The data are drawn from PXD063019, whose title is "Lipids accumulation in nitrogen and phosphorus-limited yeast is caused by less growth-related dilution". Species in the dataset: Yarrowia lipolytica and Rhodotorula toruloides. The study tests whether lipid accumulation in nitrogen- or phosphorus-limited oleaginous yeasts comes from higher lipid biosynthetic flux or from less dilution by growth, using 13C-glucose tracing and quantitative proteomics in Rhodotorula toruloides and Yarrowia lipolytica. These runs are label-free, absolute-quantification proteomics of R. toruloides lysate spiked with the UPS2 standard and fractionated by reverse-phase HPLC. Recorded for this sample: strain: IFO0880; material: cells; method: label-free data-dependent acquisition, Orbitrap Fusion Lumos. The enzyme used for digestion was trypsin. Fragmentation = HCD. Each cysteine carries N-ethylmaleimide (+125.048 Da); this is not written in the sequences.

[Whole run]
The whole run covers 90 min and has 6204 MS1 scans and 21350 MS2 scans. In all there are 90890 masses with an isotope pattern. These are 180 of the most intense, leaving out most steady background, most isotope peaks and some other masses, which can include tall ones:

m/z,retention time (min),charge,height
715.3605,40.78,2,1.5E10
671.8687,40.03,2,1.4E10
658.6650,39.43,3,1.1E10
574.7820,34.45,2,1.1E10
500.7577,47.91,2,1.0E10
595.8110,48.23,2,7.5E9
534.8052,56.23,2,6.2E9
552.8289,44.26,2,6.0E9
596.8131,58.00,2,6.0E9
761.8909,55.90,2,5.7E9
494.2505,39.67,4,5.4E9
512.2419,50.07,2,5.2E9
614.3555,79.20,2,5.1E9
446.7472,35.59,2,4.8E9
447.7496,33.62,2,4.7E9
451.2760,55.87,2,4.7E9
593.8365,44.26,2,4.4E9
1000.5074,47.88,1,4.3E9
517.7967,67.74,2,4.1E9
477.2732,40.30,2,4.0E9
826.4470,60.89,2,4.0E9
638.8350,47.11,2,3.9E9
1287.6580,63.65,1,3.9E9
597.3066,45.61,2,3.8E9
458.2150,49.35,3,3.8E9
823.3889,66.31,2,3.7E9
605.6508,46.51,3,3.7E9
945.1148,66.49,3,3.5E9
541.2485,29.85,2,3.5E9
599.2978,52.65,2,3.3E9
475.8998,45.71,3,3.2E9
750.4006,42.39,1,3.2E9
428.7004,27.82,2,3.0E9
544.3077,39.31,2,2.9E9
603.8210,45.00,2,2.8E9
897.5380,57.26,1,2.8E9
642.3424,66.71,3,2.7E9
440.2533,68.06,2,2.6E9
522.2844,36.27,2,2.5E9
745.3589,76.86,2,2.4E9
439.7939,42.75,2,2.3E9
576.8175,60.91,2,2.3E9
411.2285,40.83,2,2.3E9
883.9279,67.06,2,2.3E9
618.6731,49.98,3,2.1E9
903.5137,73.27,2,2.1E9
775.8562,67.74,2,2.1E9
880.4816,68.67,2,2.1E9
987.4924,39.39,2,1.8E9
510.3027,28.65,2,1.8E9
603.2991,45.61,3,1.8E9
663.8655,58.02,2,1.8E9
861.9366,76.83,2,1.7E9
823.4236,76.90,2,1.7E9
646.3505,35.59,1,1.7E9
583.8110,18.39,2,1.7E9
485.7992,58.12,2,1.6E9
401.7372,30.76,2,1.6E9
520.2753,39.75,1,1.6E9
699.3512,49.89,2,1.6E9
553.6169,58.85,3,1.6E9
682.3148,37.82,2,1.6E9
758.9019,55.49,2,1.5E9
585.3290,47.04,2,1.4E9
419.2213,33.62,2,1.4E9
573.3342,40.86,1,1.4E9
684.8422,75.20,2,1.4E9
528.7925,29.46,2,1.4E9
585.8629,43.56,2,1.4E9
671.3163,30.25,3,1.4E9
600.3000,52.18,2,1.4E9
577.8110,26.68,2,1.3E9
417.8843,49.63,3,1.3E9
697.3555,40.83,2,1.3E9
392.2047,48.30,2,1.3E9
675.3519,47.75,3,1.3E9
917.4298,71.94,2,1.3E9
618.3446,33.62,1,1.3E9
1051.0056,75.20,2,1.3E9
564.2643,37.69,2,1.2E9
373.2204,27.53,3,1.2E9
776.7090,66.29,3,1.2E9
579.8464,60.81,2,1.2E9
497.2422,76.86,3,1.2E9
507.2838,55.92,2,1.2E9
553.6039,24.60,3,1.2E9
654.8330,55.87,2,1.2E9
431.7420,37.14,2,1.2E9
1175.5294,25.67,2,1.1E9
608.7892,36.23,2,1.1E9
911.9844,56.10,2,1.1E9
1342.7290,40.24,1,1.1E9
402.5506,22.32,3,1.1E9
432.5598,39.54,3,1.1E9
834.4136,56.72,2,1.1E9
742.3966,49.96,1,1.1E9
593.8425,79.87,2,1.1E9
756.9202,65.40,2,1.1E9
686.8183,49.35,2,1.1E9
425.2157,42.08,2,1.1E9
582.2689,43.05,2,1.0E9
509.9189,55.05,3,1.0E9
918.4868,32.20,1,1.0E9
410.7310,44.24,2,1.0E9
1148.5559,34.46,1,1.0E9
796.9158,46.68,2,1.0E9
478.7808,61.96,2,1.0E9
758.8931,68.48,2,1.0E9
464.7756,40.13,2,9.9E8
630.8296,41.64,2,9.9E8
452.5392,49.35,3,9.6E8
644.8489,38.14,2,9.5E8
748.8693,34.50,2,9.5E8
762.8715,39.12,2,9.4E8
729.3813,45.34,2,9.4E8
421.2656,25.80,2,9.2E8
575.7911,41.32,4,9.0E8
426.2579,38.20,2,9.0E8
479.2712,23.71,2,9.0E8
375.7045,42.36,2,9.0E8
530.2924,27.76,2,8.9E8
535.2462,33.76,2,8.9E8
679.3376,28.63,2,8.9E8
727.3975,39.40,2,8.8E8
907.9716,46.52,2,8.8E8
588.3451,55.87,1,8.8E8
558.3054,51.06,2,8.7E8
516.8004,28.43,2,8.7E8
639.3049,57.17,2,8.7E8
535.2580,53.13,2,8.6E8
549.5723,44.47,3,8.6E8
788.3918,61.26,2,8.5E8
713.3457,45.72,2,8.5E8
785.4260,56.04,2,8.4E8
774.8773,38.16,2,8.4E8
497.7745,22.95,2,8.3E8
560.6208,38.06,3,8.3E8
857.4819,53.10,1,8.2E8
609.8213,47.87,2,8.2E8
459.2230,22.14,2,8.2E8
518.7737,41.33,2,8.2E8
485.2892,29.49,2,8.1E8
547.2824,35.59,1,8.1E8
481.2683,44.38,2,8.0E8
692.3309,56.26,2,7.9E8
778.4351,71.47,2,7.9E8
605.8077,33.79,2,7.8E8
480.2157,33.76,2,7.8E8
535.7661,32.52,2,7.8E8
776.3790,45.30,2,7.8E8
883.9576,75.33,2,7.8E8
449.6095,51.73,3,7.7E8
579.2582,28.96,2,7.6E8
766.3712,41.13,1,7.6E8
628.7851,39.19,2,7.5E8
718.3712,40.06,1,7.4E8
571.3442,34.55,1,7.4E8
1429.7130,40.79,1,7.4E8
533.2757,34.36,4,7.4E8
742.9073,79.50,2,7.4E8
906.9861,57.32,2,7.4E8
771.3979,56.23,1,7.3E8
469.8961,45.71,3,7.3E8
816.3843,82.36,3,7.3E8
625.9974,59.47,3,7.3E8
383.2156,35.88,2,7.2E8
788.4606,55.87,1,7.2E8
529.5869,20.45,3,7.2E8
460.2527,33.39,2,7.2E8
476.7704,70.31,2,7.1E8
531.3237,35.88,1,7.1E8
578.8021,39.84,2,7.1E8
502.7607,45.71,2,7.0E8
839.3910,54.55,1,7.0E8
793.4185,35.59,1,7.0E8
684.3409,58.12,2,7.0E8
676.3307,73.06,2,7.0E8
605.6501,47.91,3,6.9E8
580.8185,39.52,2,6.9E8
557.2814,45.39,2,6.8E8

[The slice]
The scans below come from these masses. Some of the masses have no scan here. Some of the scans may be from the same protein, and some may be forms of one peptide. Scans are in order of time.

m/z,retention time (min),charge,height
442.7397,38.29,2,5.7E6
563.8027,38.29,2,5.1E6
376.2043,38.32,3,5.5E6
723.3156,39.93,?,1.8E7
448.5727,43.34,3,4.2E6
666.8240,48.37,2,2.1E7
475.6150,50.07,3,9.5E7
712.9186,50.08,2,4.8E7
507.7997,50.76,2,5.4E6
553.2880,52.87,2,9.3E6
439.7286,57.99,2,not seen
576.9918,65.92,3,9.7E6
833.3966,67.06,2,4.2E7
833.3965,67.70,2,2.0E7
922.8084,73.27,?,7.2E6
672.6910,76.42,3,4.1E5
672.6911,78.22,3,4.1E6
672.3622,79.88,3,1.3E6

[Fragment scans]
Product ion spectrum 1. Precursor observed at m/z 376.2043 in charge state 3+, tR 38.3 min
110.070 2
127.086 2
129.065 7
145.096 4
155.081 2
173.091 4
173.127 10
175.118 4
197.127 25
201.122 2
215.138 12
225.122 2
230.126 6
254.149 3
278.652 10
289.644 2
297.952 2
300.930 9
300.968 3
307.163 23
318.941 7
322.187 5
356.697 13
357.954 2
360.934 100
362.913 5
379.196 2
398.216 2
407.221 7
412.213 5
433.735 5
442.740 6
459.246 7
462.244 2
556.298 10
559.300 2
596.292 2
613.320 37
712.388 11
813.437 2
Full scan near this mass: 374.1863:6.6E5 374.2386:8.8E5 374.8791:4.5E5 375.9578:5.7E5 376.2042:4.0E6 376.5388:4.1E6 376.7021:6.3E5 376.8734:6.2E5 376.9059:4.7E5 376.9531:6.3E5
Fragment annotation: 110.070 (H immonium), 127.086 (int GP-CO), 145.096 (int AT-CO), 155.081 (int GP), 173.091 (int AT), 173.127 (int TV-CO), 175.118 (y1), 201.122 (int TV), 215.138 (a2), 225.122 (b2-H2O), 230.126 (y3²⁺), 254.149 (int VGP), 278.652 (y4²⁺), 307.163 (y5²⁺), 322.187 (y2), 356.697 (y6²⁺), 398.216 (y7-H2O²⁺), 407.221 (y7²⁺), 433.735 (y8-H2O²⁺), 442.740 (y8²⁺), 459.246 (y3), 556.298 (y4), 596.292 (y5-NH3), 613.320 (y5), 712.388 (y6), 813.437 (y7)
Call: EIATVGPHFR
Match probability: 99%

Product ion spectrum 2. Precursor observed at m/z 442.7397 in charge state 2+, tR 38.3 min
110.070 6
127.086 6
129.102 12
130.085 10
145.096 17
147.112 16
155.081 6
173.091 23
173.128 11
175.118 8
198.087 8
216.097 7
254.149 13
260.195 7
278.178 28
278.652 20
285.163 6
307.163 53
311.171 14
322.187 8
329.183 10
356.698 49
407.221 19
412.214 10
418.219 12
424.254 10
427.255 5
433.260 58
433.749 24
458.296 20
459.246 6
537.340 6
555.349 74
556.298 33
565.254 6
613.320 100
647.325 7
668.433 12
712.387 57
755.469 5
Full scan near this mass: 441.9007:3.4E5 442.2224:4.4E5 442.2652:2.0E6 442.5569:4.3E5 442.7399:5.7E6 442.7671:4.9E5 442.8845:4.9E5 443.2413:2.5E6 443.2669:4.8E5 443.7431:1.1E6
Relative to scan 1, this peptide measures about 242.13 Da lighter. The two peak together, so the shorter may have broken off the longer in the ion source. Recurring here: that scan's y3, y4, y4²⁺, y5, y5²⁺, y6, y6²⁺ and y7²⁺.
Fragment annotation: 110.070 (H immonium), 145.096 (a2), 155.081 (b2-H2O), 173.091 (b2), 175.118 (y1), 254.149 (b3-H2O), 278.652 (y4²⁺), 307.163 (y5²⁺), 311.171 (b4-H2O), 322.187 (y2), 329.183 (b4), 356.698 (y6²⁺), 407.221 (y7²⁺), 459.246 (y3), 556.298 (y4), 613.320 (y5), 712.387 (y6)
Call: ATVGPHFR
Match probability: 99%

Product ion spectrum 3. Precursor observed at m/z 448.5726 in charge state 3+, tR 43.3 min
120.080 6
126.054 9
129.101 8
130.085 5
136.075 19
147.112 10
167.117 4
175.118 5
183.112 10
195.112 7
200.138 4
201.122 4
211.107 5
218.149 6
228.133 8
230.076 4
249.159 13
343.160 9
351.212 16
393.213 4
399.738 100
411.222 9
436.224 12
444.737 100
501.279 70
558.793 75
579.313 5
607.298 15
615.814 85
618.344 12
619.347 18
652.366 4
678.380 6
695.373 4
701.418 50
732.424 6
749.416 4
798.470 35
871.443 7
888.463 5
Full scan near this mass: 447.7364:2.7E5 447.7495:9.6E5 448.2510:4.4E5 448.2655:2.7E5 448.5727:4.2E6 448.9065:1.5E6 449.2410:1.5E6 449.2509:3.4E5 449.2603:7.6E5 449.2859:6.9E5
Fragment annotation: 120.080 (F immonium), 175.118 (y1), 200.138 (a2), 211.107 (b2-NH3), 228.133 (b2), 230.076 (int ND), 343.160 (b3), 436.224 (y7-NH3²⁺), 444.737 (y7²⁺), 501.279 (y8²⁺), 558.793 (y9²⁺), 607.298 (y10-NH3²⁺), 615.814 (y10²⁺), 871.443 (y7-NH3), 888.463 (y7)
Call: LNDIPFERPSR
Match probability: 99%

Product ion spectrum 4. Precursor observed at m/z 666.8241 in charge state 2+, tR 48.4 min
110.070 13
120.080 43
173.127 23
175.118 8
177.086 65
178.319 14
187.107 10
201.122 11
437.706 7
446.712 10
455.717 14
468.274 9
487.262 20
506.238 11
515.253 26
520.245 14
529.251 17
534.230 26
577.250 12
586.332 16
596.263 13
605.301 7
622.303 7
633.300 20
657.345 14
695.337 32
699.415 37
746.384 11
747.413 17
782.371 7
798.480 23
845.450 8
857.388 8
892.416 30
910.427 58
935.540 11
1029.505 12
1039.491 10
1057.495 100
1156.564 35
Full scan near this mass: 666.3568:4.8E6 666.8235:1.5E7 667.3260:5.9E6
Fragment annotation: 110.070 (H immonium), 120.080 (F immonium), 173.127 (a2), 177.086 (y2), 187.107 (int VS), 201.122 (b2), 446.712 (b8-H2O²⁺), 455.717 (b8²⁺), 520.245 (b9-H2O²⁺), 529.251 (b9²⁺), 596.263 (b5), 622.303 (b11²⁺), 695.337 (b6), 782.371 (b7), 892.416 (b8-H2O), 910.427 (b8), 1029.505 (a9), 1039.491 (b9-H2O), 1057.495 (b9), 1156.564 (b10)
Call: TVQ(deam)EHVSQFVSA
Match probability: 90%

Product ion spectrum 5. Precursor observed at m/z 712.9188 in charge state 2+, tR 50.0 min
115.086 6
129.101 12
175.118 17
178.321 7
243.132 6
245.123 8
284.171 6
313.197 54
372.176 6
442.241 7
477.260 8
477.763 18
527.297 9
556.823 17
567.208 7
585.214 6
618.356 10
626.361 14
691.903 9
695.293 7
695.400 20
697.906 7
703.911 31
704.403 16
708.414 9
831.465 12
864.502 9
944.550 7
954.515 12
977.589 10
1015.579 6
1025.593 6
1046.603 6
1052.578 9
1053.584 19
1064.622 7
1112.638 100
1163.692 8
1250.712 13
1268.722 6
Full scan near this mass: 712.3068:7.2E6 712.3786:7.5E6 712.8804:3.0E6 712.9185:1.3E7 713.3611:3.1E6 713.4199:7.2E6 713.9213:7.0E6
Fragment annotation: 129.101 (a2), 175.118 (y1), 245.123 (y2-NH3), 313.197 (b3), 556.823 (y11²⁺), 618.356 (y6), 626.361 (y12-NH3²⁺), 703.911 (prec-H2O²⁺), 704.403 (prec-NH3²⁺), 708.414 (b7), 831.465 (y8), 864.502 (b9), 944.550 (y9), 977.589 (b10), 1015.579 (y10), 1046.603 (b11-H2O), 1064.622 (b11), 1112.638 (y11), 1163.692 (b12), 1250.712 (b13)
Call: GVRPAINVGLSVSR
Match probability: 99%

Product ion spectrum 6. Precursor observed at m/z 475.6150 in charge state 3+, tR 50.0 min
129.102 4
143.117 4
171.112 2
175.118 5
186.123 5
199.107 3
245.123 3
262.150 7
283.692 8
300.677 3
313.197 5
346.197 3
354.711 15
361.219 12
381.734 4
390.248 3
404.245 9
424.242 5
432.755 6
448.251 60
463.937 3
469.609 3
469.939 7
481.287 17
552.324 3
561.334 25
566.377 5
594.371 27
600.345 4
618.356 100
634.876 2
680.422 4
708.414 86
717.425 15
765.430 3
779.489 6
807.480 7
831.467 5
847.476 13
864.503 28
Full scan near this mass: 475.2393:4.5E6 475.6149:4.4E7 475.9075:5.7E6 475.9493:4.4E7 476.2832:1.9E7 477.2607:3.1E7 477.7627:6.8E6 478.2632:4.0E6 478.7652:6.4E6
The same neutral mass as scan 5, in a different charge state and at about the same time. Recurring here: that scan's b3, b7, b9, y1, y6 and y8.
Fragment annotation: 129.102 (a2), 143.117 (int GL-CO), 171.112 (int GL), 175.118 (y1), 245.123 (y2-NH3), 262.150 (y2), 300.677 (y6-H2O²⁺), 313.197 (b3), 346.197 (b7-NH3²⁺), 354.711 (b7²⁺), 361.219 (y3), 404.245 (b8²⁺), 424.242 (b9-NH3²⁺), 432.755 (b9²⁺), 448.251 (y4), 469.609 (prec-H2O³⁺), 469.939 (prec-NH3³⁺), 481.287 (b5), 561.334 (y5), 566.377 (a6), 594.371 (b6), 600.345 (y6-H2O), 618.356 (y6), 634.876 (y12²⁺), 680.422 (a7), 708.414 (b7), 717.425 (y7), 779.489 (a8), 807.480 (b8), 831.467 (y8), 847.476 (b9-NH3), 864.503 (b9)
Call: GVRPAINVGLSVSR
Match probability: 99%

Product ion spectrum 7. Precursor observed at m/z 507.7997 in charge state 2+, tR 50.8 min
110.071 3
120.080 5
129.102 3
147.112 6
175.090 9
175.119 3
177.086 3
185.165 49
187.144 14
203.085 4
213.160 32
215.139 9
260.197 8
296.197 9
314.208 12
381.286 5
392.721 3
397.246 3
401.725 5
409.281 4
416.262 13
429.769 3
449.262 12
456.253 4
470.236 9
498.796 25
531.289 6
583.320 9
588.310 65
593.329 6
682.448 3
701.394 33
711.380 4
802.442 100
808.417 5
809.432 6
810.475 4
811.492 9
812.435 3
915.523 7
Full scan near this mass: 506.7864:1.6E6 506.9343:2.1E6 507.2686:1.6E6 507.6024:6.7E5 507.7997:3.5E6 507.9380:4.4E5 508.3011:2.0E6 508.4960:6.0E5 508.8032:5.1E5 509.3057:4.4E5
Fragment annotation: 175.119 (y1), 185.165 (a2), 187.144 (int LT-CO), 213.160 (b2), 215.139 (int LT), 296.197 (b3-H2O), 314.208 (b3), 392.721 (y8-H2O²⁺), 401.725 (y8²⁺), 409.281 (b4-H2O), 416.262 (y4), 449.262 (y9-H2O²⁺), 498.796 (prec-H2O²⁺), 531.289 (y5), 588.310 (y6), 701.394 (y7), 802.442 (y8), 915.523 (y9)
Call: VLTIGDGIAR
Match probability: 99%
Probable co-eluting peptide: DRPTIQSQFADLK, 3+, precursor 506.93. Ions: 147.112 (y1), 260.197 (y2), 470.236 (b4), 583.320 (b5), 593.329 (y5), 711.380 (b6), 808.417 (y7)

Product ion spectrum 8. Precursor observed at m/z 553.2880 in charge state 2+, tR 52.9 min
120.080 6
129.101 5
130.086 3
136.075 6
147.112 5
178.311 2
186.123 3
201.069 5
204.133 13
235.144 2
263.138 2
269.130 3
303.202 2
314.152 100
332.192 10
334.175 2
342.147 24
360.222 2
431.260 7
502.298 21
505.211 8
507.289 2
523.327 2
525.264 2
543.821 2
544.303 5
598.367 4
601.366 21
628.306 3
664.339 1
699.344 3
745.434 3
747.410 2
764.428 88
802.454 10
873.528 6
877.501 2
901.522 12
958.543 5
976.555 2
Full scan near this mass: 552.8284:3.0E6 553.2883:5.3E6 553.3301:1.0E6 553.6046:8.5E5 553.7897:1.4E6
Fragment annotation: 129.101 (y1-H2O), 130.086 (y1-NH3), 136.075 (Y immonium), 147.112 (y1), 201.069 (a1), 235.144 (int YV-CO), 263.138 (int YV), 314.152 (a2), 332.192 (y3), 334.175 (int YVA), 342.147 (b2), 431.260 (y4), 502.298 (y5), 505.211 (b3), 601.366 (y6), 764.428 (y7)
Call: CIYVAVGQK
Match probability: 95%

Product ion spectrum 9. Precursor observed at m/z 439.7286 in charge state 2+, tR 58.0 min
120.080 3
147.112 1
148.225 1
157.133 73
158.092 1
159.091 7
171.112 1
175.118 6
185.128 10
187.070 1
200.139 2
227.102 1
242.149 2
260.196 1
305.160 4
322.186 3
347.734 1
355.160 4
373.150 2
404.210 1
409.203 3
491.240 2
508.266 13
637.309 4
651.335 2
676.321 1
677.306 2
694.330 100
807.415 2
Fragment annotation: 120.080 (F immonium), 157.133 (a2), 158.092 (y1-NH3), 159.091 (W immonium), 171.112 (int IG), 175.118 (y1), 185.128 (b2), 187.070 (int GE), 242.149 (b3), 305.160 (y2-NH3), 322.186 (y2), 373.150 (int GEW), 404.210 (y6²⁺), 491.240 (y3-NH3), 508.266 (y3), 637.309 (y4), 676.321 (y5-H2O), 677.306 (y5-NH3), 694.330 (y5), 807.415 (y6)
Call: AIGEWFR
Match probability: 99%

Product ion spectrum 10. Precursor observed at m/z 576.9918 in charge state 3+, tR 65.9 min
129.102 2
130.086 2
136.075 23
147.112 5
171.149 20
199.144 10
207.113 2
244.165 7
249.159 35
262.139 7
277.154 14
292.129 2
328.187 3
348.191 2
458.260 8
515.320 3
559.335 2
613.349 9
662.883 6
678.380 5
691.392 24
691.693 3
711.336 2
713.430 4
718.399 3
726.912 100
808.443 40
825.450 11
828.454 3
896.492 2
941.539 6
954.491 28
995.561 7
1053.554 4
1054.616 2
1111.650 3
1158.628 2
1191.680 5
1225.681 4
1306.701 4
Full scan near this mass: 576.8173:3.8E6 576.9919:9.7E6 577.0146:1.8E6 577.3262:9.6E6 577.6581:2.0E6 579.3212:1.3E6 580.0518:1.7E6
Fragment annotation: 129.102 (y1-H2O), 130.086 (y1-NH3), 136.075 (Y immonium), 147.112 (y1), 249.159 (a2), 262.139 (y2), 277.154 (b2), 292.129 (int YAG), 348.191 (b3), 458.260 (y4), 613.349 (y11²⁺), 662.883 (y12²⁺), 691.392 (y13²⁺), 713.430 (y6), 718.399 (y14-NH3²⁺), 726.912 (y14²⁺), 808.443 (y15²⁺), 828.454 (y7), 941.539 (y8), 1054.616 (y9), 1111.650 (y10), 1225.681 (y11)
Call: IYAGVNGLLDRVPVDK
Match probability: 99%

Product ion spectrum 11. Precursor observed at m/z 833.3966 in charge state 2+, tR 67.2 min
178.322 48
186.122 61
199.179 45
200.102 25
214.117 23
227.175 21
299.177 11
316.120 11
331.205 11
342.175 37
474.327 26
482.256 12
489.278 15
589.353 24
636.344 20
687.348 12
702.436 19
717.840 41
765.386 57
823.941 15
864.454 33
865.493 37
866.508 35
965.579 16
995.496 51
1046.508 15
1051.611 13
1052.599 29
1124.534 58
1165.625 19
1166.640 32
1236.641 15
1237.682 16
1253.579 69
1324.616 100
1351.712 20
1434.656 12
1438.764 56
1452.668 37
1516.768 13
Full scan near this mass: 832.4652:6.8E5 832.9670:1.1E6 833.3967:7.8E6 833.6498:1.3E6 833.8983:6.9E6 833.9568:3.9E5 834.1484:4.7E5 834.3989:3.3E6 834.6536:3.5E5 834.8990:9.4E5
Fragment annotation: 186.122 (a2), 200.102 (int QA), 214.117 (b2), 331.205 (y3), 342.175 (b3), 489.278 (y5), 636.344 (y6), 717.840 (y13-H2O²⁺), 765.386 (y7), 864.454 (y8), 995.496 (y9), 1124.534 (y10), 1253.579 (y11), 1324.616 (y12), 1434.656 (y13-H2O), 1452.668 (y13)
Call: NVQAEEMVEFASGVR
Match probability: 99%

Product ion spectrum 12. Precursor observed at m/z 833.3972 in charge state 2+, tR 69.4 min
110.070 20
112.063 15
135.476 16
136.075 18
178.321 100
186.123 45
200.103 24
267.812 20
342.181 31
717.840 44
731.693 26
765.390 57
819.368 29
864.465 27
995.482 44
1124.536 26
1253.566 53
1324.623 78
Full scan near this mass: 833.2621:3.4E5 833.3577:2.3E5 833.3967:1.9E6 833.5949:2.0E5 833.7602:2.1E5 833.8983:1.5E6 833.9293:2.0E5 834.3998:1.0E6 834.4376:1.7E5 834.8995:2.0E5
The same precursor as scan 11, but 2 min later. Shared peaks include scan 11's b3, y7, y8, y9, y10, y11 and y12.
Fragment annotation: 186.123 (a2), 200.103 (int QA), 342.181 (b3), 717.840 (y13-H2O²⁺), 765.390 (y7), 864.465 (y8), 995.482 (y9), 1124.536 (y10), 1253.566 (y11), 1324.623 (y12)
Call: NVQAEEMVEFASGVR
Match probability: 90%

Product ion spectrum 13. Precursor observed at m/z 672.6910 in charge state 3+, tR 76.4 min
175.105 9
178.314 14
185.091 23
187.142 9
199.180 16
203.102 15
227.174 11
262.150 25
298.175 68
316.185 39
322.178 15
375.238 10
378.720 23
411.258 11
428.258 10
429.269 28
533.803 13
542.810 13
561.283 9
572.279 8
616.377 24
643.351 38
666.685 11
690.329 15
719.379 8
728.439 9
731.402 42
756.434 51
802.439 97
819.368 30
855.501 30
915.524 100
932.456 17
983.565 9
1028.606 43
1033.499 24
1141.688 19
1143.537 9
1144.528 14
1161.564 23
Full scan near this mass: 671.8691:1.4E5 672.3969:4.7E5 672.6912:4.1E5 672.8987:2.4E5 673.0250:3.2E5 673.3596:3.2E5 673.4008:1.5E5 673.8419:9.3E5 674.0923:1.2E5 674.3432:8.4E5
Fragment annotation: 322.178 (b6²⁺), 378.720 (b7²⁺), 428.258 (b8²⁺), 533.803 (b10-H2O²⁺), 542.810 (b10²⁺), 561.283 (y5), 572.279 (y10-H2O²⁺), 643.351 (b6), 666.685 (prec-H2O³⁺), 690.329 (y6), 719.379 (b13-H2O²⁺), 728.439 (a7), 756.434 (b7), 819.368 (y7), 855.501 (b8), 932.456 (y8), 983.565 (b9), 1033.499 (y9), 1143.537 (y10-H2O), 1144.528 (y10-NH3), 1161.564 (y10)
Call: RSTVAQLVQTLEEN(deam)DALK
Match probability: 85%

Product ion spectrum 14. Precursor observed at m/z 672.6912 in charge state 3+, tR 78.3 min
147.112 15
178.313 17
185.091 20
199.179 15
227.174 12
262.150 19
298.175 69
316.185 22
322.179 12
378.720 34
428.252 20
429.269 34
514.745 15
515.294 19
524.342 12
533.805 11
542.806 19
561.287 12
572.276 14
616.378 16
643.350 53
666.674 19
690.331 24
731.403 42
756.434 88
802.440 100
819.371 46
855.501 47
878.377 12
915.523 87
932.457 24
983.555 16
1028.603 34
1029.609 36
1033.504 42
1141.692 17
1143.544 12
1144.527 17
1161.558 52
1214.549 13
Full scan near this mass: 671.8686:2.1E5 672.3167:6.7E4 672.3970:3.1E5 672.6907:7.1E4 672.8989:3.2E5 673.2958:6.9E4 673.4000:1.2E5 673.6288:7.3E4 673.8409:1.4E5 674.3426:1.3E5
The same precursor as scan 13, but 2 min later. The peaks in common include that scan's b9, b10²⁺, y5, y6, y7, y8, y9 and y10.
Fragment annotation: 147.112 (y1), 322.179 (b6²⁺), 378.720 (b7²⁺), 428.252 (b8²⁺), 515.294 (b5), 533.805 (b10-H2O²⁺), 542.806 (b10²⁺), 561.287 (y5), 572.276 (y10-H2O²⁺), 643.350 (b6), 690.331 (y6), 756.434 (b7), 819.371 (y7), 855.501 (b8), 932.457 (y8), 983.555 (b9), 1033.504 (y9), 1143.544 (y10-H2O), 1144.527 (y10-NH3), 1161.558 (y10)
Call: RSTVAQLVQTLEEN(deam)DALK
Match probability: 90%

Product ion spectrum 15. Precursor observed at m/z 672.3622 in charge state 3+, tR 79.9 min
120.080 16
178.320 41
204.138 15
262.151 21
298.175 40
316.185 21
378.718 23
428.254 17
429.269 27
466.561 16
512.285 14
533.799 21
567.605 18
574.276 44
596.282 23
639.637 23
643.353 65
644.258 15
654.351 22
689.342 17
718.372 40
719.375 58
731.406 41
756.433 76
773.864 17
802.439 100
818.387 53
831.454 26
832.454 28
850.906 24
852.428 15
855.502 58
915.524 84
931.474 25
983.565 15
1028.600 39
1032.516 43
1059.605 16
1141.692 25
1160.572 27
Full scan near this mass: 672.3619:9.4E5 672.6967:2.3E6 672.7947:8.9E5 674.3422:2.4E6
Compared with scan 13, this peptide measures about 0.99 Da lighter. Recurring here: scan 13's b6, b7, b7²⁺, b8, b8²⁺ and b9. Shifted by that mass: that scan's y6 to 689.342, y7 to 818.387, y8 to 931.474, y9 to 1032.516, y10 to 1160.572.
Fragment annotation: 378.718 (b7²⁺), 428.254 (b8²⁺), 533.799 (b10-H2O²⁺), 643.353 (b6), 689.342 (y6), 719.375 (b13-H2O²⁺), 756.433 (b7), 818.387 (y7), 855.502 (b8), 931.474 (y8), 983.565 (b9), 1032.516 (y9), 1160.572 (y10)
Call: RSTVAQLVQTLEENDALK
Match probability: 90%

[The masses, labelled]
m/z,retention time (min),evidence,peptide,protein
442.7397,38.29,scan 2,ATVGPHFR,RHTO0S09e06502g1_1 (A0A061BCB1)
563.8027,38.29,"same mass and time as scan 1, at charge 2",EIATVGPHFR,RHTO0S09e06502g1_1 (A0A061BCB1)
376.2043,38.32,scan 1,EIATVGPHFR,RHTO0S09e06502g1_1 (A0A061BCB1)
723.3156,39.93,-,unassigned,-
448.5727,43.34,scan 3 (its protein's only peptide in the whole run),LNDIPFERPSR,BY PROTMAP: gi|647401147|emb|CDR47180.1| RHTO0S14e00320g1_1 [Rhodosporidium toruloides] (A0A0K3CE69) (rests on one peptide)
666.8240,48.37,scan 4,TVQ(deam)EHVSQFVSA,ATP synthase subunit alpha (A0A2T0A358)
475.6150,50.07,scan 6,GVRPAINVGLSVSR,ATP synthase subunit alpha (A0A2T0A358)
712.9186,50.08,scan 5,GVRPAINVGLSVSR,ATP synthase subunit alpha (A0A2T0A358)
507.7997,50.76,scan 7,VLTIGDGIAR,ATP synthase subunit alpha (A0A2T0A358)
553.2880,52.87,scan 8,CIYVAVGQK,ATP synthase subunit alpha (A0A2T0A358)
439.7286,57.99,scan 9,AIGEWFR,ATP synthase subunit alpha (A0A2T0A358)
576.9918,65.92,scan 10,IYAGVNGLLDRVPVDK,ATP synthase subunit alpha (A0A2T0A358)
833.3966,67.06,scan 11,NVQAEEMVEFASGVR,ATP synthase subunit alpha (A0A2T0A358)
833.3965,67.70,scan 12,NVQAEEMVEFASGVR,ATP synthase subunit alpha (A0A2T0A358)
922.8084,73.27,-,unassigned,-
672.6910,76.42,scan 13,RSTVAQLVQTLEEN(deam)DALK,ATP synthase subunit alpha (A0A2T0A358)
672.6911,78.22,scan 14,RSTVAQLVQTLEEN(deam)DALK,ATP synthase subunit alpha (A0A2T0A358)
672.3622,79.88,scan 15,RSTVAQLVQTLEENDALK,ATP synthase subunit alpha (A0A2T0A358)

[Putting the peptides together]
- Scans 1 and 2: 2 peptides of RHTO0S09e06502g1_1 (RHTO0S_09e06502g, A0A061BCB1). These scans cover residues 187-196 of its 243 residues.
- Scans 4, 5, 6, 7, 8, 9, 10, 11, 12, 13, 14 and 15: 8 peptides of ATP synthase subunit alpha (AAT19DRAFT_16359, A0A2T0A358). These scans cover residues 57-66, 72-86, 227-253, 278-284, 386-399, 471-486 and 524-535 of its 535 residues.